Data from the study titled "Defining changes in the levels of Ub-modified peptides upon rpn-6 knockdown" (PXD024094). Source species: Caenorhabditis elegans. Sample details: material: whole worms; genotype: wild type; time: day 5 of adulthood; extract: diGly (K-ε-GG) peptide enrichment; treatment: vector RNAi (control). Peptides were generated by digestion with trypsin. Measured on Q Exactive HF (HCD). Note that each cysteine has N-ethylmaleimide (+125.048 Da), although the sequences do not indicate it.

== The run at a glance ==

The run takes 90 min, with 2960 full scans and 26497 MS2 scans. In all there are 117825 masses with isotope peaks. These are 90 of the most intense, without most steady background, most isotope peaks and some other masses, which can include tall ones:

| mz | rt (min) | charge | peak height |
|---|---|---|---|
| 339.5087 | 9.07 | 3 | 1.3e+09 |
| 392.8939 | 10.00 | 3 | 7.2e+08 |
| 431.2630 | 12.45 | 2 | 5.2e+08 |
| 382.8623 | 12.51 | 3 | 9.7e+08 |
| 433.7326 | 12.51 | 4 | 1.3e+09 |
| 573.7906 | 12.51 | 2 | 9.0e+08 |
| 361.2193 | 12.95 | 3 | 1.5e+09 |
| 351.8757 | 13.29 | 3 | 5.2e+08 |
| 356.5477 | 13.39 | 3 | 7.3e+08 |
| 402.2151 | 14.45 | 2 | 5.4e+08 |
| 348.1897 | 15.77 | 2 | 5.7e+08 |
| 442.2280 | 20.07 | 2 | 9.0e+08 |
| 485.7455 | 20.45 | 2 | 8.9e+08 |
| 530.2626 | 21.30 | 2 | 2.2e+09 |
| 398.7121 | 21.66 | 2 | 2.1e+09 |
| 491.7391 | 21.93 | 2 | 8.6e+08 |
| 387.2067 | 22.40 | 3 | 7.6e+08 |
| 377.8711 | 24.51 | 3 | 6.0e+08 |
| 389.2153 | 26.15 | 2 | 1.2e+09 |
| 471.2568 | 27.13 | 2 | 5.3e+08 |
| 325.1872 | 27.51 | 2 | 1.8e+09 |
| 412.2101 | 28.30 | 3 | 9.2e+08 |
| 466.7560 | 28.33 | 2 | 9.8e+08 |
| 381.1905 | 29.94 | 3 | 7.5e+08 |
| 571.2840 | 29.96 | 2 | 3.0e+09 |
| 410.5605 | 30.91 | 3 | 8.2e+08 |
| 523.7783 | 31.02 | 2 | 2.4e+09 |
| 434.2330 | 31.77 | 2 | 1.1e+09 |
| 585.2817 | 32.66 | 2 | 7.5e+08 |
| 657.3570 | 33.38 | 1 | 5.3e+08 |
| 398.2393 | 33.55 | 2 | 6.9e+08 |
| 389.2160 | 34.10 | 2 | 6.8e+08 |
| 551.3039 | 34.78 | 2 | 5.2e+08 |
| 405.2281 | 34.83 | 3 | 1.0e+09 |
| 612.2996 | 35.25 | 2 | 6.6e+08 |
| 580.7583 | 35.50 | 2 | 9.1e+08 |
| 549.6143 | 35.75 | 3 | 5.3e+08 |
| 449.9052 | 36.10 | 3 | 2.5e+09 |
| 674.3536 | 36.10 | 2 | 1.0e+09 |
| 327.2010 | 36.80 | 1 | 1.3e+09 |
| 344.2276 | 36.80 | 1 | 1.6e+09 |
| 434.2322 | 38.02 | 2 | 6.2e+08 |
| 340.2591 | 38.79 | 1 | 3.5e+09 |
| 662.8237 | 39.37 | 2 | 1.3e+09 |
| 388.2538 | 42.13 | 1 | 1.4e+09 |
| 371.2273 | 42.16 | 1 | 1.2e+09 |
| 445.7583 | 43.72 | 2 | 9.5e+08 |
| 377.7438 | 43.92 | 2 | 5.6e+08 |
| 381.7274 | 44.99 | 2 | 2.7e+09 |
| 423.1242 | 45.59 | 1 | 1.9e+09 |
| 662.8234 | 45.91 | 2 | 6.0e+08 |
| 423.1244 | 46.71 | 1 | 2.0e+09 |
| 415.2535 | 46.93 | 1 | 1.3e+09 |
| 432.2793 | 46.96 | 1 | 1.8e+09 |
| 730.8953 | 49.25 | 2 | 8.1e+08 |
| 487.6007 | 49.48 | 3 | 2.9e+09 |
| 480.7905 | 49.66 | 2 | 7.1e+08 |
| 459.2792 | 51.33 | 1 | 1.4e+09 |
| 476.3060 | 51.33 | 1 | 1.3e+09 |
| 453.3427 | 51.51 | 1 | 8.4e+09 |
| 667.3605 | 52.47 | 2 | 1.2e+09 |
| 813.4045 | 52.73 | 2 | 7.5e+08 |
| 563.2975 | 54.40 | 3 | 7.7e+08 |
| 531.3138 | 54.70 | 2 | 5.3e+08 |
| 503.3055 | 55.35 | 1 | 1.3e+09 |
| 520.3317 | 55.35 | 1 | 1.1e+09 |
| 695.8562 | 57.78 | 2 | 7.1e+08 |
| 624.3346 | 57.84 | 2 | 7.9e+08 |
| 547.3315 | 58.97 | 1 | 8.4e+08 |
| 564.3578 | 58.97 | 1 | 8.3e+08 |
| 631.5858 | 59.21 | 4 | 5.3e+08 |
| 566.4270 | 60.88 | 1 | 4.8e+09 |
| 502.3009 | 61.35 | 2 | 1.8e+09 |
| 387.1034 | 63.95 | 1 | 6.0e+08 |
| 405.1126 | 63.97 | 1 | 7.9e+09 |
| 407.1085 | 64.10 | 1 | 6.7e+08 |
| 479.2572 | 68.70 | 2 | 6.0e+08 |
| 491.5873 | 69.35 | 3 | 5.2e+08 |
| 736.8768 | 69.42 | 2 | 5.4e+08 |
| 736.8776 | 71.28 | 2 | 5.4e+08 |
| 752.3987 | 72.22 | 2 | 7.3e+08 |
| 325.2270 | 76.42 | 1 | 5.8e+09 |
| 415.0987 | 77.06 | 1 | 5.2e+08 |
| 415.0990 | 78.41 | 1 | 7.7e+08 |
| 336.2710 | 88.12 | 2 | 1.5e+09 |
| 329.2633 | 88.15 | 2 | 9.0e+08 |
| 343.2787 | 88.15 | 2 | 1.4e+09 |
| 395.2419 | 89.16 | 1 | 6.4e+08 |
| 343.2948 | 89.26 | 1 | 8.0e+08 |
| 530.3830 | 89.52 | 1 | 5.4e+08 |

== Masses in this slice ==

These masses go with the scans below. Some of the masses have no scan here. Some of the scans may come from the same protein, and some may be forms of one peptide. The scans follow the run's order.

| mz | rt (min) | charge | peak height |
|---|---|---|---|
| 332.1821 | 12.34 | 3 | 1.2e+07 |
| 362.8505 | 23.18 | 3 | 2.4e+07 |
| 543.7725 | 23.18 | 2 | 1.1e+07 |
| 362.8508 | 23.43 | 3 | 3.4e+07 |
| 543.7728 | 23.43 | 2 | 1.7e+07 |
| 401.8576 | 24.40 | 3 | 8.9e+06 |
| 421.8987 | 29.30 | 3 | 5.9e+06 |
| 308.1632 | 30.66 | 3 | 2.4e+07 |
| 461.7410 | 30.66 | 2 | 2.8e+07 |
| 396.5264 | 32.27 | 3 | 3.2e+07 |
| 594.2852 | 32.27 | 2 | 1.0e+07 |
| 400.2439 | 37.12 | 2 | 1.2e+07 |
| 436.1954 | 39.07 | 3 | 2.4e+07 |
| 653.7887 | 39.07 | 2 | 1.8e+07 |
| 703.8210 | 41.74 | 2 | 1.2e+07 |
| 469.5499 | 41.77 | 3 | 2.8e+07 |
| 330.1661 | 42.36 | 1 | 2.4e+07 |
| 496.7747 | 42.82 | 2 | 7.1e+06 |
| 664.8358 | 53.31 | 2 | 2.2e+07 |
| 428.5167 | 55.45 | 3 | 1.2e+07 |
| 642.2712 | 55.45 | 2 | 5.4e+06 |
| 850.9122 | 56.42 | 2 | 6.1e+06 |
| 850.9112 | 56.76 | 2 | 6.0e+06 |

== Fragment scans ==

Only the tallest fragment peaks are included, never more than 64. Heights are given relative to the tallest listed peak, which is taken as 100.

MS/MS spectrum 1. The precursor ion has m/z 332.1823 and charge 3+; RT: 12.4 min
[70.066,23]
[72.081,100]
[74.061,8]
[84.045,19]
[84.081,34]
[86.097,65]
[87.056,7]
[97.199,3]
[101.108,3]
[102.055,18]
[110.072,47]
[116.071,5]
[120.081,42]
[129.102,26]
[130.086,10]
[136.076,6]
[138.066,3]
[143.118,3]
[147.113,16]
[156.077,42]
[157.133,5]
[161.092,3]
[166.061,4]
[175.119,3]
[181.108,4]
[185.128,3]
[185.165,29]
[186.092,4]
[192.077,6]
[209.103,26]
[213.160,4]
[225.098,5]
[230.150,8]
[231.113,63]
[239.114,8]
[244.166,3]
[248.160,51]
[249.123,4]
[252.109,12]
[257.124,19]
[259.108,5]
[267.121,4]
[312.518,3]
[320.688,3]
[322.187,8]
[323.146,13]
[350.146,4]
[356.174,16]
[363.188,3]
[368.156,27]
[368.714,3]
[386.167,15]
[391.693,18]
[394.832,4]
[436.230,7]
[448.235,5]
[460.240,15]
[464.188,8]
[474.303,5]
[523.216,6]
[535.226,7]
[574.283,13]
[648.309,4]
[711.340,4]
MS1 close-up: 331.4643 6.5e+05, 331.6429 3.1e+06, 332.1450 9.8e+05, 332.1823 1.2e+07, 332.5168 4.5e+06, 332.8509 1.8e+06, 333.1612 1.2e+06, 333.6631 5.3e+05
Proposed peptide: VIAHNPDTK, confident
Protein: Large ribosomal subunit protein uL2 (rpl-8, Q9XVF7)
Fragment matches:
70.066  imm(P)
72.081  imm(V)
74.061  y1(2+)
84.081  imm(K-NH3)
86.097  imm(L/I)
87.056  imm(N)
101.108  imm(K)
110.072  imm(H)
116.071  y2-NH3(2+)
129.102  y1-H2O
130.086  y1-NH3
147.113  y1
157.133  int. IA-CO
181.108  int. AH-CO
185.128  int. IA
185.165  a2
209.103  int. AH
213.160  b2
230.150  y2-H2O
248.160  y2
252.109  int. HN
322.187  int. IAH
323.146  int. AHN
356.174  y6(2+)
363.188  y3
391.693  y7(2+)
436.230  int. IAHN
448.235  y8(2+)
460.240  y4
464.188  int. HNPD
574.283  y5
711.340  y6

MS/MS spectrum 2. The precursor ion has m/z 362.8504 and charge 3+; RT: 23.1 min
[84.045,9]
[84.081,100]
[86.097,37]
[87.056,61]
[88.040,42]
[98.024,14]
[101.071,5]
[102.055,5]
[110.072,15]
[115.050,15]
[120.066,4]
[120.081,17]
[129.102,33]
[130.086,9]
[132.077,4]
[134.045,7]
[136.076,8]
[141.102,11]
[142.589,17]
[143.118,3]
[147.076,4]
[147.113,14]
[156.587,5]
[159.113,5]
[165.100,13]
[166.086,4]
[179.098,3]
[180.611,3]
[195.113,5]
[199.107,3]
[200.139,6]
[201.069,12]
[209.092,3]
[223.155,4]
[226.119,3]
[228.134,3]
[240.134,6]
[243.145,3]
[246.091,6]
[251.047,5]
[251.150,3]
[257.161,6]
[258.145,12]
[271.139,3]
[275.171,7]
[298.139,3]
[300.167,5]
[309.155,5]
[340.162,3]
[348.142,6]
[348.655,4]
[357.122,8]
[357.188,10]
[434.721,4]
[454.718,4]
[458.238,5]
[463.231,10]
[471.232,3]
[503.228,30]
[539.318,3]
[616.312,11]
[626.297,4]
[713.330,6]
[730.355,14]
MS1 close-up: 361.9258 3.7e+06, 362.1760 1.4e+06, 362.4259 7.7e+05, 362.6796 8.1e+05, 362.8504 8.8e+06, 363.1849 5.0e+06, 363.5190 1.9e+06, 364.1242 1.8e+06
Proposed peptide: NK[+114.0429]NLCQK, confident
Protein: Peptide transporter family 1 (pept-1, Q21219)
Fragment matches:
84.045  imm(Q-NH3)
84.081  imm(K-NH3)
86.097  imm(L/I)
87.056  a1
101.071  imm(Q)
129.102  y1-H2O
130.086  y1-NH3
147.113  y1
179.098  b2(2+)
257.161  y2-H2O
258.145  y2-NH3
275.171  y2
340.162  b2-NH3
357.188  b2
471.232  b3
503.228  y3
616.312  y4
713.330  y5-NH3
730.355  y5

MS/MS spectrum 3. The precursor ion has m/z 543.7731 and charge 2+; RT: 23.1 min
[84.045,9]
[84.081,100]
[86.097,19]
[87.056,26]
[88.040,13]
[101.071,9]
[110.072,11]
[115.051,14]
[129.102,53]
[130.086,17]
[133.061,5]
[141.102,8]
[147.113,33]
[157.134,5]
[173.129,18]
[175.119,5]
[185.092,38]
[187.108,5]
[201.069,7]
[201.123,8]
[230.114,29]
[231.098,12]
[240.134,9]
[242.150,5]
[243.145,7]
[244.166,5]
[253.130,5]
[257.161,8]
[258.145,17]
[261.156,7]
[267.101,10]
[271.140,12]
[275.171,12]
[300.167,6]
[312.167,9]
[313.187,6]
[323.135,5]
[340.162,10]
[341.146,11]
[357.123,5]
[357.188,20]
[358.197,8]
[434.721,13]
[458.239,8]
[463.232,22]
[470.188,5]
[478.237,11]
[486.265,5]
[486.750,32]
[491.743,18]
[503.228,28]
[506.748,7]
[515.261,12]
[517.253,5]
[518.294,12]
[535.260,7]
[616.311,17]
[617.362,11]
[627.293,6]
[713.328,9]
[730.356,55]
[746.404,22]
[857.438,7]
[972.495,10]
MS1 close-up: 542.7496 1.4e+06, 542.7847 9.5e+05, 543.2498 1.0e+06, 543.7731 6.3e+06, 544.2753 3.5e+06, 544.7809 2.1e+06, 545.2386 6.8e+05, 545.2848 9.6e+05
Same neutral mass as scan 2, at another charge and at about the same time. Shared peaks include scan 2's b2, y1, y2, y3, y4 and y5.
Proposed peptide: NK[+114.0429]NLCQK, confident
Protein: Peptide transporter family 1 (pept-1, Q21219)
Fragment matches:
84.045  imm(Q-NH3)
84.081  imm(K-NH3)
86.097  imm(L/I)
87.056  a1
101.071  imm(Q)
129.102  y1-H2O
130.086  y1-NH3
147.113  y1
257.161  y2-H2O
258.145  y2-NH3
275.171  y2
340.162  b2-NH3
357.188  b2
478.237  y6-NH3(2+)
486.750  y6(2+)
503.228  y3
535.260  prec-NH3(2+)
616.311  y4
713.328  y5-NH3
730.356  y5
972.495  y6

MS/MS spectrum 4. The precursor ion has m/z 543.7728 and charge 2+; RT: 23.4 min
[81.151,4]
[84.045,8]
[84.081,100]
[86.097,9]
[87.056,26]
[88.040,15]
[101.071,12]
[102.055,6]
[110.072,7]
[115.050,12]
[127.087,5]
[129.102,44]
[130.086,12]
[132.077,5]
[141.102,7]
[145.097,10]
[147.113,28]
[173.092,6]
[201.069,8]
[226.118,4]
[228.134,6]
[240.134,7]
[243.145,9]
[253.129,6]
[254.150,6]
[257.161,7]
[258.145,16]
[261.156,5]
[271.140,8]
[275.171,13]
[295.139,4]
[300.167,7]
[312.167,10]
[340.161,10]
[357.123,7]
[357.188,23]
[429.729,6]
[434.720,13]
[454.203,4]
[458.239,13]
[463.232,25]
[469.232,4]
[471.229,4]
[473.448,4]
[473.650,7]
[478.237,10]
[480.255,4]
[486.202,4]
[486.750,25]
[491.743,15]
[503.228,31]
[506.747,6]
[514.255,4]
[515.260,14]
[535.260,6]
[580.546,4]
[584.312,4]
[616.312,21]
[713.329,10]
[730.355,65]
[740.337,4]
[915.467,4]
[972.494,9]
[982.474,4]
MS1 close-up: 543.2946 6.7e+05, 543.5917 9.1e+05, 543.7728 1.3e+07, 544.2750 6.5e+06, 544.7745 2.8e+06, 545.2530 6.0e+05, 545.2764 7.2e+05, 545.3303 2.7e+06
Same precursor as scan 3 and at about the same time. Shared peaks include scan 3's b2, y1, y2, y3, y4, y5, y6 and y6(2+).
Proposed peptide: NK[+114.0429]NLCQK, confident
Protein: Peptide transporter family 1 (pept-1, Q21219)
Fragment matches:
84.045  imm(Q-NH3)
84.081  imm(K-NH3)
86.097  imm(L/I)
87.056  a1
101.071  imm(Q)
129.102  y1-H2O
130.086  y1-NH3
147.113  y1
228.134  int. NL
257.161  y2-H2O
258.145  y2-NH3
275.171  y2
340.161  b2-NH3
357.123  int. CQ
357.188  b2
454.203  b3-NH3
471.229  b3
478.237  y6-NH3(2+)
486.202  y3-NH3
486.750  y6(2+)
503.228  y3
535.260  prec-NH3(2+)
584.312  b4
616.312  y4
713.329  y5-NH3
730.355  y5
972.494  y6

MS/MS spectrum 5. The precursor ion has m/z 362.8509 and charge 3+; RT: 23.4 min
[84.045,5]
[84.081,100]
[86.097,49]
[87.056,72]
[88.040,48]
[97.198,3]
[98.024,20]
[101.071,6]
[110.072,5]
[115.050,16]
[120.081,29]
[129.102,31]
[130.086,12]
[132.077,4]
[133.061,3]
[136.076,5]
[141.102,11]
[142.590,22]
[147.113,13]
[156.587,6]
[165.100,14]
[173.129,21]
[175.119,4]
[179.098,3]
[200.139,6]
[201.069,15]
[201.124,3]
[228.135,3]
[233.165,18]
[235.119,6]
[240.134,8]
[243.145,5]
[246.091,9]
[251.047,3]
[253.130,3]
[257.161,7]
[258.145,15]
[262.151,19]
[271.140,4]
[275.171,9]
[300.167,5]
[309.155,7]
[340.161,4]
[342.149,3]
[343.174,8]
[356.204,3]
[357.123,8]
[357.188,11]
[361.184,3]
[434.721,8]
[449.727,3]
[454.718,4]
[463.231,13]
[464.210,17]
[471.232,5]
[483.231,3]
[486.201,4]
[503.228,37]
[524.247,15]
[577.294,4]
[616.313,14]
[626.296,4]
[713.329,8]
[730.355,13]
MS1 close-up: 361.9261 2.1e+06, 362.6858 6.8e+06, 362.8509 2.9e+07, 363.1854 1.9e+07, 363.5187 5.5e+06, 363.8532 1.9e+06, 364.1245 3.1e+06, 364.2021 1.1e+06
Same neutral mass as scan 4, at another charge and at about the same time. The peaks in common include scan 4's b2, b3, y1, y2, y3, y4 and y5.
Proposed peptide: NK[+114.0429]NLCQK, confident
Protein: Peptide transporter family 1 (pept-1, Q21219)
Fragment matches:
84.045  imm(Q-NH3)
84.081  imm(K-NH3)
86.097  imm(L/I)
87.056  a1
101.071  imm(Q)
129.102  y1-H2O
130.086  y1-NH3
147.113  y1
179.098  b2(2+)
257.161  y2-H2O
258.145  y2-NH3
275.171  y2
340.161  b2-NH3
357.188  b2
471.232  b3
486.201  y3-NH3
503.228  y3
616.313  y4
713.329  y5-NH3
730.355  y5

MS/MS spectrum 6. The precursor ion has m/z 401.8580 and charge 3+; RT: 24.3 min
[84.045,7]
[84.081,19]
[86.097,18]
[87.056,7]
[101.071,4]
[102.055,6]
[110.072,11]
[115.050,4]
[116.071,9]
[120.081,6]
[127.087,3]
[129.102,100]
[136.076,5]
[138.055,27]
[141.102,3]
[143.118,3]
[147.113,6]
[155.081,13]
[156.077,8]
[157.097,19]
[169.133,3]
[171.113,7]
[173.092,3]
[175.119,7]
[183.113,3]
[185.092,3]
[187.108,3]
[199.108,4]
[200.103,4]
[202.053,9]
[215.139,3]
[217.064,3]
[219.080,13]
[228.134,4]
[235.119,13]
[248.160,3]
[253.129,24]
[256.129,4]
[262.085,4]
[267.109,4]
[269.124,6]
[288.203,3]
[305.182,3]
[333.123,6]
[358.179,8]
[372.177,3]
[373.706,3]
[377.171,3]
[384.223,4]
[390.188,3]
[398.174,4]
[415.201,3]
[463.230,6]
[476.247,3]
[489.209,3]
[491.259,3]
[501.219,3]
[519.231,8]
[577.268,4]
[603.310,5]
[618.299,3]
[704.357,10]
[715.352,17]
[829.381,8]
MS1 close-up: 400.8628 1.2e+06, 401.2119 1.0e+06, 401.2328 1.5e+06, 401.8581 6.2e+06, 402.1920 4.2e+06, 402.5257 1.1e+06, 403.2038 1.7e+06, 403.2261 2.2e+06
Proposed peptide: GVAM[+15.9949]NPVEHPH, confident
Protein: Large ribosomal subunit protein uL2 (rpl-8, Q9XVF7)
Fragment matches:
84.045  imm(E-H2O)
87.056  imm(N)
102.055  imm(E)
110.072  imm(H)
129.102  a2
143.118  int. VA-CO
156.077  y1
157.097  b2
171.113  int. VA
219.080  int. AM[+15.9949]
228.134  b3
235.119  y2-H2O
253.129  y2
262.085  int. M[+15.9949]N
267.109  int. EH
333.123  int. AM[+15.9949]N
358.179  y6(2+)
372.177  y3-H2O
390.188  y3
415.201  y7(2+)
463.230  int. PVEH
489.209  b5
501.219  y4-H2O
519.231  y4
618.299  y5
715.352  y6

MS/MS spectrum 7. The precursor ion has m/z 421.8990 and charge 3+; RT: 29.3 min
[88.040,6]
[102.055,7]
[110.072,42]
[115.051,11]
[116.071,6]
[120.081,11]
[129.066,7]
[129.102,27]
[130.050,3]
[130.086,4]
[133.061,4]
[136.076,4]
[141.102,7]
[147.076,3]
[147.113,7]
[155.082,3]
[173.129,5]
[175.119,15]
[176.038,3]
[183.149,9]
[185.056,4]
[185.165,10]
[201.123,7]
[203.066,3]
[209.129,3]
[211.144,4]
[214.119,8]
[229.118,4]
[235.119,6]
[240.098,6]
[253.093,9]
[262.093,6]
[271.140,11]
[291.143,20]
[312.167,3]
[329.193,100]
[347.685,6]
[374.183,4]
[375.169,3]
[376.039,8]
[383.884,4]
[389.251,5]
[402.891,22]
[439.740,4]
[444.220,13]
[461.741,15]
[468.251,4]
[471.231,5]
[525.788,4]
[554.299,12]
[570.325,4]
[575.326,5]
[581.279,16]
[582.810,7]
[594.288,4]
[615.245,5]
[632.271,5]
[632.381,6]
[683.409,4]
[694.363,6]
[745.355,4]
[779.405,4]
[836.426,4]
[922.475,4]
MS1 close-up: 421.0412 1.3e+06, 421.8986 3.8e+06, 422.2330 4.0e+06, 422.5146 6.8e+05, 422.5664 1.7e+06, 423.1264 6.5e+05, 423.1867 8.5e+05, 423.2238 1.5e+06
Proposed peptide: VK[+114.0429]DIIHDPGR, confident
Protein: Large ribosomal subunit protein uL2 (rpl-8, Q9XVF7)
Fragment matches:
88.040  imm(D)
110.072  imm(H)
155.082  int. PG
175.119  y1
201.123  int. DI-CO
229.118  int. DI
253.093  int. HD
291.143  y5(2+)
312.167  y3-NH3
329.193  y3
347.685  y6(2+)
444.220  y4
461.741  y8(2+)
468.251  b7(2+)
570.325  b4
581.279  y5
582.810  y9(2+)
683.409  b5
694.363  y6
922.475  y8

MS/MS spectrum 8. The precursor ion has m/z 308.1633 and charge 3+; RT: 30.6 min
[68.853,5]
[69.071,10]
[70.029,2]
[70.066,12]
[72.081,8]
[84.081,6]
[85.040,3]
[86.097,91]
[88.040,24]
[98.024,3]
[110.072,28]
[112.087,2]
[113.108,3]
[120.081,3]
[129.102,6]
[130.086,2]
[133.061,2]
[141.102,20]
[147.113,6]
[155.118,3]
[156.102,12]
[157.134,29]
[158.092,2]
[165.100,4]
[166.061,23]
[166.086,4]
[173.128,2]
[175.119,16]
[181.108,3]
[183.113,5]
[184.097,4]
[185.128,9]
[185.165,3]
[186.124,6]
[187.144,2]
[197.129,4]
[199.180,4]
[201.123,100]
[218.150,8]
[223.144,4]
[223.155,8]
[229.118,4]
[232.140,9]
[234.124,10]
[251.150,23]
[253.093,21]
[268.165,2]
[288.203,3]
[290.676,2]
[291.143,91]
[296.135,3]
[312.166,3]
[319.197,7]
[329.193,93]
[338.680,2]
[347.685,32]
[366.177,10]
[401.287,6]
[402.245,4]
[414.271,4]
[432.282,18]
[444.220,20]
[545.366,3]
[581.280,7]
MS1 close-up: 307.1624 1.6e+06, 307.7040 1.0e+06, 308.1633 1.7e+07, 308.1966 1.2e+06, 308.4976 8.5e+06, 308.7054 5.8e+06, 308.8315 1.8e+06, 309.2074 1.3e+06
Relative to scan 7, the neutral mass is about 341.21 Da lighter. Shared peaks include scan 7's y1, y3, y4, y5, y5(2+) and y6(2+). Moved by the same mass: that scan's b4 to 229.118 (b2 here).
Proposed peptide: DIIHDPGR, confident
Protein: Large ribosomal subunit protein uL2 (rpl-8, Q9XVF7)
Fragment matches:
70.066  imm(P)
86.097  imm(L/I)
88.040  a1
110.072  imm(H)
112.087  imm(R-NH3)
158.092  y1-NH3
165.100  y3(2+)
175.119  y1
201.123  a2
223.155  int. IH-CO
229.118  b2
232.140  y2
251.150  int. IH
253.093  int. HD
291.143  y5(2+)
312.166  y3-NH3
329.193  y3
338.680  y6-H2O(2+)
347.685  y6(2+)
366.177  int. IHD
444.220  y4
581.280  y5

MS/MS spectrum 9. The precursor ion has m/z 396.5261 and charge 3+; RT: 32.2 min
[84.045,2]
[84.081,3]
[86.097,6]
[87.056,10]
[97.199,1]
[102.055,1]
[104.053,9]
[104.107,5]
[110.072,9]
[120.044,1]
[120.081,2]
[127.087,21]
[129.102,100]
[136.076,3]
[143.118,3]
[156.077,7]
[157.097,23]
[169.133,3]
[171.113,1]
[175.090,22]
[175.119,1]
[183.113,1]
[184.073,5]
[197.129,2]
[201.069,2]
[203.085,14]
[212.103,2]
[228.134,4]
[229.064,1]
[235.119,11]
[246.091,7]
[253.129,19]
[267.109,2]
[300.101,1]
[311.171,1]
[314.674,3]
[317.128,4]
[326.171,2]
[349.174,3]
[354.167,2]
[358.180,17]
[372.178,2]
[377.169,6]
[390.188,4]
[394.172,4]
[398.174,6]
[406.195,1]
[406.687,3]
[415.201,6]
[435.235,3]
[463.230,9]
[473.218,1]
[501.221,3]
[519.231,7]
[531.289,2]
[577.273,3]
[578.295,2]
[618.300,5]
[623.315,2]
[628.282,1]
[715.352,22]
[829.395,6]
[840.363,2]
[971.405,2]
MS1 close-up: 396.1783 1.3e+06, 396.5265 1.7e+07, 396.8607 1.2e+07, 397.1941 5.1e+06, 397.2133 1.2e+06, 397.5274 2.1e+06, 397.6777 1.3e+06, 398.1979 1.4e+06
Relative to scan 6, this peptide measures about 16.00 Da lighter. Shared peaks include scan 6's y1, y2, y3, y4, y5, y6, y6(2+) and y7(2+). Moved by the same mass: that scan's b5 to 473.218.
Proposed peptide: GVAMNPVEHPH, confident
Protein: Large ribosomal subunit protein uL2 (rpl-8, Q9XVF7)
Fragment matches:
84.045  imm(E-H2O)
87.056  imm(N)
102.055  imm(E)
104.053  imm(M)
110.072  imm(H)
129.102  a2
143.118  int. VA-CO
156.077  y1
157.097  b2
169.133  int. PV-CO
171.113  int. VA
175.090  int. AM-CO
197.129  int. PV
203.085  int. AM
212.103  int. NP
228.134  b3
235.119  y2-H2O
246.091  int. MN
253.129  y2
267.109  int. EH
311.171  int. NPV
317.128  int. AMN
326.171  int. PVE
349.174  y6-H2O(2+)
358.180  y6(2+)
372.178  y3-H2O
390.188  y3
406.195  y7-H2O(2+)
406.687  y7-NH3(2+)
415.201  y7(2+)
463.230  int. PVEH
473.218  b5
501.221  y4-H2O
519.231  y4
618.300  y5
715.352  y6
829.395  y7

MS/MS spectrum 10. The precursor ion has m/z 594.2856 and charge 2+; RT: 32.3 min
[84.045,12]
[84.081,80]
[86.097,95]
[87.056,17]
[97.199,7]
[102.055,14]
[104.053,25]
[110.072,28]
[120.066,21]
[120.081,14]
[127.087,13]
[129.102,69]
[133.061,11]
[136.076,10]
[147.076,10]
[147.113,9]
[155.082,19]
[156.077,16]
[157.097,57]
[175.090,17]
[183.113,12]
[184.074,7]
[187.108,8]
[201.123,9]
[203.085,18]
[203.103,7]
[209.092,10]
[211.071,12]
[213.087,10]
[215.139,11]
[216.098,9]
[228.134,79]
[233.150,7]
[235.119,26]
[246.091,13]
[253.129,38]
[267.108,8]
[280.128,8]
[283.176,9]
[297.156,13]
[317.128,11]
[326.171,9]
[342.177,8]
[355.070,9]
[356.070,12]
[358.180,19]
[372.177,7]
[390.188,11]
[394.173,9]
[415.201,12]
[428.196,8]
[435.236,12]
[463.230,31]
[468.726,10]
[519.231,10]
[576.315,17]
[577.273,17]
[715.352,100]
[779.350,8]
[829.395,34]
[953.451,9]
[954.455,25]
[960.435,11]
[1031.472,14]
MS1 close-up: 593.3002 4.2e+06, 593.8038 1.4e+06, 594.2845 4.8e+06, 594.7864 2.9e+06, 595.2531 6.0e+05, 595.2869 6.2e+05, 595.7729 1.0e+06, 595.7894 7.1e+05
The same neutral mass as scan 9, in a different charge state and at about the same time. Shared peaks include scan 9's y1, y2, y3, y4, y6, y6(2+), y7 and y7(2+).
Proposed peptide: GVAMNPVEHPH, confident
Protein: Large ribosomal subunit protein uL2 (rpl-8, Q9XVF7)
Fragment matches:
84.045  imm(E-H2O)
87.056  imm(N)
102.055  imm(E)
104.053  imm(M)
110.072  imm(H)
129.102  a2
156.077  y1
157.097  b2
175.090  int. AM-CO
203.085  int. AM
228.134  b3
235.119  y2-H2O
246.091  int. MN
253.129  y2
267.108  int. EH
317.128  int. AMN
326.171  int. PVE
358.180  y6(2+)
372.177  y3-H2O
390.188  y3
415.201  y7(2+)
463.230  int. PVEH
519.231  y4
715.352  y6
829.395  y7
960.435  y8
1031.472  y9

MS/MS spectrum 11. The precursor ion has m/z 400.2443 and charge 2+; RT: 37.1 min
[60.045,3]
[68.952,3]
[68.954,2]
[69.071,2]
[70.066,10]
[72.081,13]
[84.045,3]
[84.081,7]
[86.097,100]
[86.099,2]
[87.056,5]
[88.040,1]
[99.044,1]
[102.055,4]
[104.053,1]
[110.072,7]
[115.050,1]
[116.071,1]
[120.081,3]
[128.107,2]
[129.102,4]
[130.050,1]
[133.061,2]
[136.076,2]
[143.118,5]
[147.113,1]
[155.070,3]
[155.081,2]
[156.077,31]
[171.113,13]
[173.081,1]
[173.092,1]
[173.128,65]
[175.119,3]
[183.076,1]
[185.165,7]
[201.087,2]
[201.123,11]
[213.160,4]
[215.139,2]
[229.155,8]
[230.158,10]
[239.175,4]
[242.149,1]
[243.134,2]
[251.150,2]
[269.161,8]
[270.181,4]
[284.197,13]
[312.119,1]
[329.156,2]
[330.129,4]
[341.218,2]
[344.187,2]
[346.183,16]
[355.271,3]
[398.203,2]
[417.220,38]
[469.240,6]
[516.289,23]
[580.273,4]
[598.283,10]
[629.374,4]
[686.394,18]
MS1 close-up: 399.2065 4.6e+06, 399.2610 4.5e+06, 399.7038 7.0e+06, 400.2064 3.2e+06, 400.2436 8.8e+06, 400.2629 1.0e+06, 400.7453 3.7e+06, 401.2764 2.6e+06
Proposed peptide: IGLVAGGGR, confident
Protein: Large ribosomal subunit protein uL2 (rpl-8, Q9XVF7)
Fragment matches:
72.081  imm(V)
86.097  imm(L/I)
87.056  int. GG-CO
115.050  int. GG
143.118  a2
171.113  b2
175.119  y1
185.165  int. LV-CO
213.160  int. LV
270.181  int. GLV
284.197  b3
329.156  y4-NH3
341.218  int. GLVA
346.183  y4
417.220  y5
516.289  y6
629.374  y7
686.394  y8

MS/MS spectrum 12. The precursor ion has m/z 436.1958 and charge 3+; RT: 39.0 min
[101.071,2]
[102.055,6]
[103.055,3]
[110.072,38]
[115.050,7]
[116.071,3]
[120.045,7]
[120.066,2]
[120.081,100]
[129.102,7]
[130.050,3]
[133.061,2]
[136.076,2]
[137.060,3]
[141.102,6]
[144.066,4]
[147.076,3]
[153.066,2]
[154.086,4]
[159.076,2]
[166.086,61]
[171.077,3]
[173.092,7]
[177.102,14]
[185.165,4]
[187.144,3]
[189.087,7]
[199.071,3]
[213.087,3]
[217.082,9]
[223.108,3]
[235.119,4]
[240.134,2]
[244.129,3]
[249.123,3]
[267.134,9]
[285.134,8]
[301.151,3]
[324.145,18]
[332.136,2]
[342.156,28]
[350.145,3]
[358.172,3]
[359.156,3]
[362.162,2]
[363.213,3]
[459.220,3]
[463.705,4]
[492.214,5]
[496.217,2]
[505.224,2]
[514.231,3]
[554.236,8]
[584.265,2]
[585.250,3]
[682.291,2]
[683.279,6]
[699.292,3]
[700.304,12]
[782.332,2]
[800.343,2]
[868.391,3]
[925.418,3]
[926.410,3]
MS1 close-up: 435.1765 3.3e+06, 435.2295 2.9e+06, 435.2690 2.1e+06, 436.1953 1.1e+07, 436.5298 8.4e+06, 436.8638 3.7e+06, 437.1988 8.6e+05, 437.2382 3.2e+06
Proposed peptide: GFHPDEK[+114.0429]DTF, confident
Protein: Peptide transporter family 1 (pept-1, Q21219)
Fragment matches:
102.055  imm(E)
110.072  imm(H)
120.081  imm(F)
166.086  y1
177.102  a2
189.087  int. DT-CO
199.071  int. DT-H2O
213.087  int. PD
217.082  int. DT
235.119  int. HP
249.123  y2-H2O
267.134  y2
285.134  int. FH
324.145  b3-H2O
342.156  b3
350.145  int. HPD
358.172  int. K[+114.0429]D
459.220  int. K[+114.0429]DT
554.236  b5
584.265  int. PDEK[+114.0429]
683.279  b6
699.292  int. PDEK[+114.0429]D
800.343  int. PDEK[+114.0429]DT
925.418  b7

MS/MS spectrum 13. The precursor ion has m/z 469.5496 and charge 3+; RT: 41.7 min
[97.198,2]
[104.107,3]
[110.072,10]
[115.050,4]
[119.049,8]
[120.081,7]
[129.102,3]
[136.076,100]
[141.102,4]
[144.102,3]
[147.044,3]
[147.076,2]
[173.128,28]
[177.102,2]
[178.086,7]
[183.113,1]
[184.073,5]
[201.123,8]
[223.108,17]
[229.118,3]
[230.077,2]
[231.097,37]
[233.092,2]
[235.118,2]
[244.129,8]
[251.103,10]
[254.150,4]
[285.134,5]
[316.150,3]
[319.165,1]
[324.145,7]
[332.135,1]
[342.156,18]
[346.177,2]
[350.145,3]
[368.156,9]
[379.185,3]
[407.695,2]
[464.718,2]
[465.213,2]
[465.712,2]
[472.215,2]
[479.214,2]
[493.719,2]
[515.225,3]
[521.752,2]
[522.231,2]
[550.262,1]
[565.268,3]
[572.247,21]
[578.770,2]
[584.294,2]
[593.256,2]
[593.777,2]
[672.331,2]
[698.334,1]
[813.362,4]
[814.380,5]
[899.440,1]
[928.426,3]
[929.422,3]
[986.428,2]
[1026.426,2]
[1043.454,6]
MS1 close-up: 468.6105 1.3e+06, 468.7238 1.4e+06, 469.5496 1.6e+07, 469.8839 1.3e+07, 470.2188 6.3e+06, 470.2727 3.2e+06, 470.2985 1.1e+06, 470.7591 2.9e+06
Proposed peptide: YSIDNK[+114.0429]GFHPD, confident
Protein: Peptide transporter family 1 (pept-1, Q21219)
Fragment matches:
110.072  imm(H)
120.081  imm(F)
136.076  imm(Y)
173.128  int. SI-CO
183.113  int. SI-H2O
201.123  int. SI
223.108  a2
229.118  int. ID
230.077  int. DN
231.097  y2
233.092  b2-H2O
235.118  int. HP
251.103  b2
285.134  int. FH
316.150  int. SID
342.156  int. GFH
346.177  b3-H2O
350.145  y3-H2O
368.156  y3
407.695  y6(2+)
464.718  y7(2+)
472.215  int. DNK[+114.0429]
479.214  b4
515.225  y4
522.231  y8(2+)
572.247  y5
578.770  y9(2+)
584.294  int. K[+114.0429]GFH
593.256  b5
814.380  y6
928.426  y7
929.422  y7 M+1
1026.426  y8-NH3
1043.454  y8

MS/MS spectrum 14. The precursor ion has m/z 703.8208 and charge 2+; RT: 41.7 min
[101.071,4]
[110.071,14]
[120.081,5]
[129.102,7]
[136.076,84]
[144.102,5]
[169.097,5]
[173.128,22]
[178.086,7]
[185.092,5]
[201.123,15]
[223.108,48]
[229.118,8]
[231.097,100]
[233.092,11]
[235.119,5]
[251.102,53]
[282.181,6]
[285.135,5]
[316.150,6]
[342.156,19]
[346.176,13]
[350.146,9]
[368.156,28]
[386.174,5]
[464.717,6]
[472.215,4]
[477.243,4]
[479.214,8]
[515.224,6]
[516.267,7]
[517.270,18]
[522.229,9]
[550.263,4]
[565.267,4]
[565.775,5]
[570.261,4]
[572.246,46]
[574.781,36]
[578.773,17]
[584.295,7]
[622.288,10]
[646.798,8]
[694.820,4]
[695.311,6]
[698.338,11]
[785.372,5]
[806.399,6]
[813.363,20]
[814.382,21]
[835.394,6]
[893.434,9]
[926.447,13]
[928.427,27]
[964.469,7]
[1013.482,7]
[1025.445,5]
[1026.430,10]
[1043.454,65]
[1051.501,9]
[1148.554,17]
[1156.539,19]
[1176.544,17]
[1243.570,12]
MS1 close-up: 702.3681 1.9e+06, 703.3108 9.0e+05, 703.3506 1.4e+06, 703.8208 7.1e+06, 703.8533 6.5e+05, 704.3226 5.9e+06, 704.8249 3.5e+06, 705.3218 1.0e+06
Same neutral mass as scan 13, in a different charge state and at about the same time. Shared peaks include that scan's y4, y5, y6, y7, y7(2+), y8, y8(2+) and y9(2+).
Proposed peptide: YSIDNK[+114.0429]GFHPD, confident
Protein: Peptide transporter family 1 (pept-1, Q21219)
Fragment matches:
110.071  imm(H)
120.081  imm(F)
136.076  imm(Y)
173.128  int. SI-CO
201.123  int. SI
223.108  a2
229.118  int. ID
231.097  y2
233.092  b2-H2O
235.119  int. HP
251.102  b2
285.135  int. FH
316.150  int. SID
342.156  int. GFH
346.176  b3-H2O
350.146  y3-H2O
368.156  y3
464.717  y7(2+)
472.215  int. DNK[+114.0429]
479.214  b4
515.224  y4
522.229  y8(2+)
570.261  y9-NH3(2+)
572.246  y5
578.773  y9(2+)
584.295  int. K[+114.0429]GFH
622.288  y10(2+)
694.820  prec-H2O(2+)
695.311  prec-NH3(2+)
814.382  y6
835.394  b6
928.427  y7
1025.445  y8-H2O
1026.430  y8-NH3
1043.454  y8
1148.554  a9
1156.539  y9
1176.544  b9
1243.570  y10

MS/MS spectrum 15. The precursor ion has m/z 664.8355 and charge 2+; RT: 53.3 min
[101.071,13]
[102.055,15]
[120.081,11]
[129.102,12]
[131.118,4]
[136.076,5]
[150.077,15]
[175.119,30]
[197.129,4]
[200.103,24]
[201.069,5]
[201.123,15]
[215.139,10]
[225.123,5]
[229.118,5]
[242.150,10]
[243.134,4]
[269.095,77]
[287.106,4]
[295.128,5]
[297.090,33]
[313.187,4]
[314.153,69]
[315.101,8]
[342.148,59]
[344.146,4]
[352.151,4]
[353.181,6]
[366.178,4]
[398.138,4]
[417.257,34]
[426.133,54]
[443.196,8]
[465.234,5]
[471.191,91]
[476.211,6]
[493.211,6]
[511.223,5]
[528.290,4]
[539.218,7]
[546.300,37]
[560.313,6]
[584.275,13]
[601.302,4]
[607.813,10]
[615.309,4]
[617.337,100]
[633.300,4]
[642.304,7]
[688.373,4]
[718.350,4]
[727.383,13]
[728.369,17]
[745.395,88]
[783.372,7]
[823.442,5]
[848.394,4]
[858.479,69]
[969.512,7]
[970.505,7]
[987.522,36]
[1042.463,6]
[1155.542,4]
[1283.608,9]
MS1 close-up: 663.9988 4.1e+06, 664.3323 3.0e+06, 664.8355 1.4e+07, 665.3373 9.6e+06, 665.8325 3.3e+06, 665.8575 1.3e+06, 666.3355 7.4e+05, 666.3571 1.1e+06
Proposed peptide: CLELQAEK[+114.0429]R, confident
Protein: Peptide transporter family 1 (pept-1, Q21219)
Fragment matches:
101.071  imm(Q)
102.055  imm(E)
175.119  y1
200.103  int. QA
201.069  a1
215.139  int. LE-CO
225.123  int. LE-H2O
242.150  int. LQ
243.134  int. LE
313.187  int. LQA
314.153  a2
342.148  b2
417.257  y2
443.196  a3
471.191  b3
528.290  y3-H2O
546.300  y3
584.275  b4
617.337  y4
727.383  y5-H2O
728.369  y5-NH3
745.395  y5
783.372  b6
858.479  y6
969.512  y7-H2O
987.522  y7

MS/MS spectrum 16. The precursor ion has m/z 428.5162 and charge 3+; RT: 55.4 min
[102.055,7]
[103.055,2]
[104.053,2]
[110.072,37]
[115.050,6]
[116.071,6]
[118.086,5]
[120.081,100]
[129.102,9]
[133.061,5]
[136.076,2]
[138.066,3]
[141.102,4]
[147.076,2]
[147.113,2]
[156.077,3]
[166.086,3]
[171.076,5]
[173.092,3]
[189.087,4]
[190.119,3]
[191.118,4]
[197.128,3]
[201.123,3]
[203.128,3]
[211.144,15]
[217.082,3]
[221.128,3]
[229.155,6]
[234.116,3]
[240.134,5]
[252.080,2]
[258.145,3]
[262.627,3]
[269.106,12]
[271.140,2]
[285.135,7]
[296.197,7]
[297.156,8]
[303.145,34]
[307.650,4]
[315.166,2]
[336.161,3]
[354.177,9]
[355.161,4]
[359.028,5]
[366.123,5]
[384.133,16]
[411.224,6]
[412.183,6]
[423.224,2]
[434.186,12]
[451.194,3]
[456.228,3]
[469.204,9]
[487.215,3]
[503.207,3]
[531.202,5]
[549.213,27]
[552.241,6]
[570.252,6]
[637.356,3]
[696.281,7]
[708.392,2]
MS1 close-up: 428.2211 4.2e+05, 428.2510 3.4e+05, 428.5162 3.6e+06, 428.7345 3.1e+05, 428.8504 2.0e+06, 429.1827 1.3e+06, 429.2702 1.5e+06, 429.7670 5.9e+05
Proposed peptide: EK[+114.0429]DTFDMHF, confident
Protein: Peptide transporter family 1 (pept-1, Q21219)
Fragment matches:
102.055  a1
104.053  imm(M)
110.072  imm(H)
120.081  imm(F)
166.086  y1
189.087  int. DT-CO
217.082  int. DT
269.106  int. MH
285.135  y2-H2O
303.145  y2
354.177  b2-H2O
355.161  b2-NH3
384.133  int. DMH
434.186  y3
469.204  b3-H2O
487.215  b3
531.202  y4-H2O
549.213  y4
570.252  b4-H2O
696.281  y5

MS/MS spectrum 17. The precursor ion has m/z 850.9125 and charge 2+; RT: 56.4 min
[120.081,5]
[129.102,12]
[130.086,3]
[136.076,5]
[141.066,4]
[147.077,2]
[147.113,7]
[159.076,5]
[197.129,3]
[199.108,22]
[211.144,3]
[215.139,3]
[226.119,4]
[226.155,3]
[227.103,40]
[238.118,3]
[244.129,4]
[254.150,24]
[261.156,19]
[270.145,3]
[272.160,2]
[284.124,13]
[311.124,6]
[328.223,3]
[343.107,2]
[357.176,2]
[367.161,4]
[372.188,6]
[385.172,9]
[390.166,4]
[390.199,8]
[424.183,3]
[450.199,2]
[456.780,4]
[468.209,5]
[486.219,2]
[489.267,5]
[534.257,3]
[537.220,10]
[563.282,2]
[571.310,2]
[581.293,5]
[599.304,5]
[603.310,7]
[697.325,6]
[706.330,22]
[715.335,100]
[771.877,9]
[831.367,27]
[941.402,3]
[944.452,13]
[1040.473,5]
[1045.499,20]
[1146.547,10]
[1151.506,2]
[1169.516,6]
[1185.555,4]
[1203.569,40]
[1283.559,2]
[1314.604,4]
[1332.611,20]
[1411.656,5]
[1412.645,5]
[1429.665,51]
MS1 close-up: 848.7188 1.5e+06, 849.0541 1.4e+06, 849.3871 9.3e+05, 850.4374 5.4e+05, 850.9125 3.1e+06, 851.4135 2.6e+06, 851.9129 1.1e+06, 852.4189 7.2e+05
Proposed peptide: GTLPEGTTICNVENK, confident
Protein: Large ribosomal subunit protein uL2 (rpl-8, Q9XVF7)
Fragment matches:
129.102  y1-H2O
130.086  y1-NH3
141.066  b2-H2O
147.113  y1
159.076  b2
197.129  int. TL-H2O
199.108  int. PE-CO
211.144  int. LP
215.139  int. TL
227.103  int. PE
244.129  y2-NH3
254.150  b3-H2O
261.156  y2
272.160  b3
284.124  int. PEG
343.107  int. CN
372.188  y3-H2O
385.172  int. PEGT
390.199  y3
486.219  int. PEGTT
489.267  y4
599.304  int. PEGTTI
603.310  y5
706.330  y12-H2O(2+)
715.335  y12(2+)
771.877  y13(2+)
831.367  y6
944.452  y7
1045.499  y8
1146.547  y9
1185.555  y10-H2O
1203.569  y10
1314.604  y11-H2O
1332.611  y11
1411.656  y12-H2O
1412.645  y12-NH3
1429.665  y12

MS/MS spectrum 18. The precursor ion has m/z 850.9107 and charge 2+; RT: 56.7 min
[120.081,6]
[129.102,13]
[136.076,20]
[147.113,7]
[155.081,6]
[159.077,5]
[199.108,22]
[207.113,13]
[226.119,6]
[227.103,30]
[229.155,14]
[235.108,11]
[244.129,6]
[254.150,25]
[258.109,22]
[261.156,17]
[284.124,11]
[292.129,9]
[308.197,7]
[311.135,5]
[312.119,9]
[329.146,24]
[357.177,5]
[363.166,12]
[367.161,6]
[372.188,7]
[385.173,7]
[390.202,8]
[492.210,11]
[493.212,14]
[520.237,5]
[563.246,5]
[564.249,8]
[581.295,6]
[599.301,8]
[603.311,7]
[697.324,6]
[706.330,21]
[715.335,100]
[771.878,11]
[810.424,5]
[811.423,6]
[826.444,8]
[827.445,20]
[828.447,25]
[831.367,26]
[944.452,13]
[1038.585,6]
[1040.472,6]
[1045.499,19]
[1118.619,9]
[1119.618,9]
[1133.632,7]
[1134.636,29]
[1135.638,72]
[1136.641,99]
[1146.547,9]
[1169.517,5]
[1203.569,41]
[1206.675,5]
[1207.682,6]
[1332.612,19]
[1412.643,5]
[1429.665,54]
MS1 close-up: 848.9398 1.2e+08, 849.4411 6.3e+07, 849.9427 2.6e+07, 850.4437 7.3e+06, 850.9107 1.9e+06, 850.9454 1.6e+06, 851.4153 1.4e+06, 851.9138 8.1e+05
The same precursor as scan 17 and at about the same time. Recurring here: scan 17's y7, y8, y9, y10, y11, y12, y12(2+) and y13(2+).
Proposed peptide: GTLPEGTTICNVENK, confident
Protein: Large ribosomal subunit protein uL2 (rpl-8, Q9XVF7)
Fragment matches:
129.102  y1-H2O
147.113  y1
159.077  b2
244.129  y2-NH3
254.150  b3-H2O
261.156  y2
284.124  int. PEG
372.188  y3-H2O
385.173  int. PEGT
390.202  y3
599.301  int. PEGTTI
603.311  y5
706.330  y12-H2O(2+)
715.335  y12(2+)
771.878  y13(2+)
831.367  y6
944.452  y7
1045.499  y8
1146.547  y9
1203.569  y10
1332.612  y11
1412.643  y12-NH3
1429.665  y12

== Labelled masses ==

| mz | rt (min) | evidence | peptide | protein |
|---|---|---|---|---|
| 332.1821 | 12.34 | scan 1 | VIAHNPDTK | rpl-8 |
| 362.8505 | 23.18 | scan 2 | NK[+114.0429]NLCQK | pept-1 |
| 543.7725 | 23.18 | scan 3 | NK[+114.0429]NLCQK | pept-1 |
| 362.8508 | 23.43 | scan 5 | NK[+114.0429]NLCQK | pept-1 |
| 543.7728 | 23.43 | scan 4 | NK[+114.0429]NLCQK | pept-1 |
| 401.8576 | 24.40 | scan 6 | GVAM[+15.9949]NPVEHPH | rpl-8 |
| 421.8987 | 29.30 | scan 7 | VK[+114.0429]DIIHDPGR | rpl-8 |
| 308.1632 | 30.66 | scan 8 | DIIHDPGR | rpl-8 |
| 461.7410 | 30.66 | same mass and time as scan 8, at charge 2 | DIIHDPGR | rpl-8 |
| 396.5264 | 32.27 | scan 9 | GVAMNPVEHPH | rpl-8 |
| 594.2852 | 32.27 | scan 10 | GVAMNPVEHPH | rpl-8 |
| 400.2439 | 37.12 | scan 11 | IGLVAGGGR | rpl-8 |
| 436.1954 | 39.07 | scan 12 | GFHPDEK[+114.0429]DTF | pept-1 |
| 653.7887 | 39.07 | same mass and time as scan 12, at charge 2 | GFHPDEK[+114.0429]DTF | pept-1 |
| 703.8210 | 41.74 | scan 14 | YSIDNK[+114.0429]GFHPD | pept-1 |
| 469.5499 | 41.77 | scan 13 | YSIDNK[+114.0429]GFHPD | pept-1 |
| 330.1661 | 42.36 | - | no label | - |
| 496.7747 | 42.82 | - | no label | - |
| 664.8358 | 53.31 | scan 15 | CLELQAEK[+114.0429]R | pept-1 |
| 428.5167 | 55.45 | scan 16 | EK[+114.0429]DTFDMHF | pept-1 |
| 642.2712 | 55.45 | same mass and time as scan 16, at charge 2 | EK[+114.0429]DTFDMHF | pept-1 |
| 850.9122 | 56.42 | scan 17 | GTLPEGTTICNVENK | rpl-8 |
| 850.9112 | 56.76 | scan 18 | GTLPEGTTICNVENK | rpl-8 |

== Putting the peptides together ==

- Scans 1, 6, 7, 8, 9, 10, 11, 17 and 18: 6 peptides of Large ribosomal subunit protein uL2 (rpl-8, Q9XVF7). These scans cover residues 45-54, 105-119, 136-144, 166-174 and 201-211 of its 260 residues.
- Scans 2, 3, 4, 5, 12, 13, 14, 15 and 16: 5 peptides of Peptide transporter family 1 (pept-1, Q21219). These scans cover residues 294-309 and 816-835 of its 835 residues.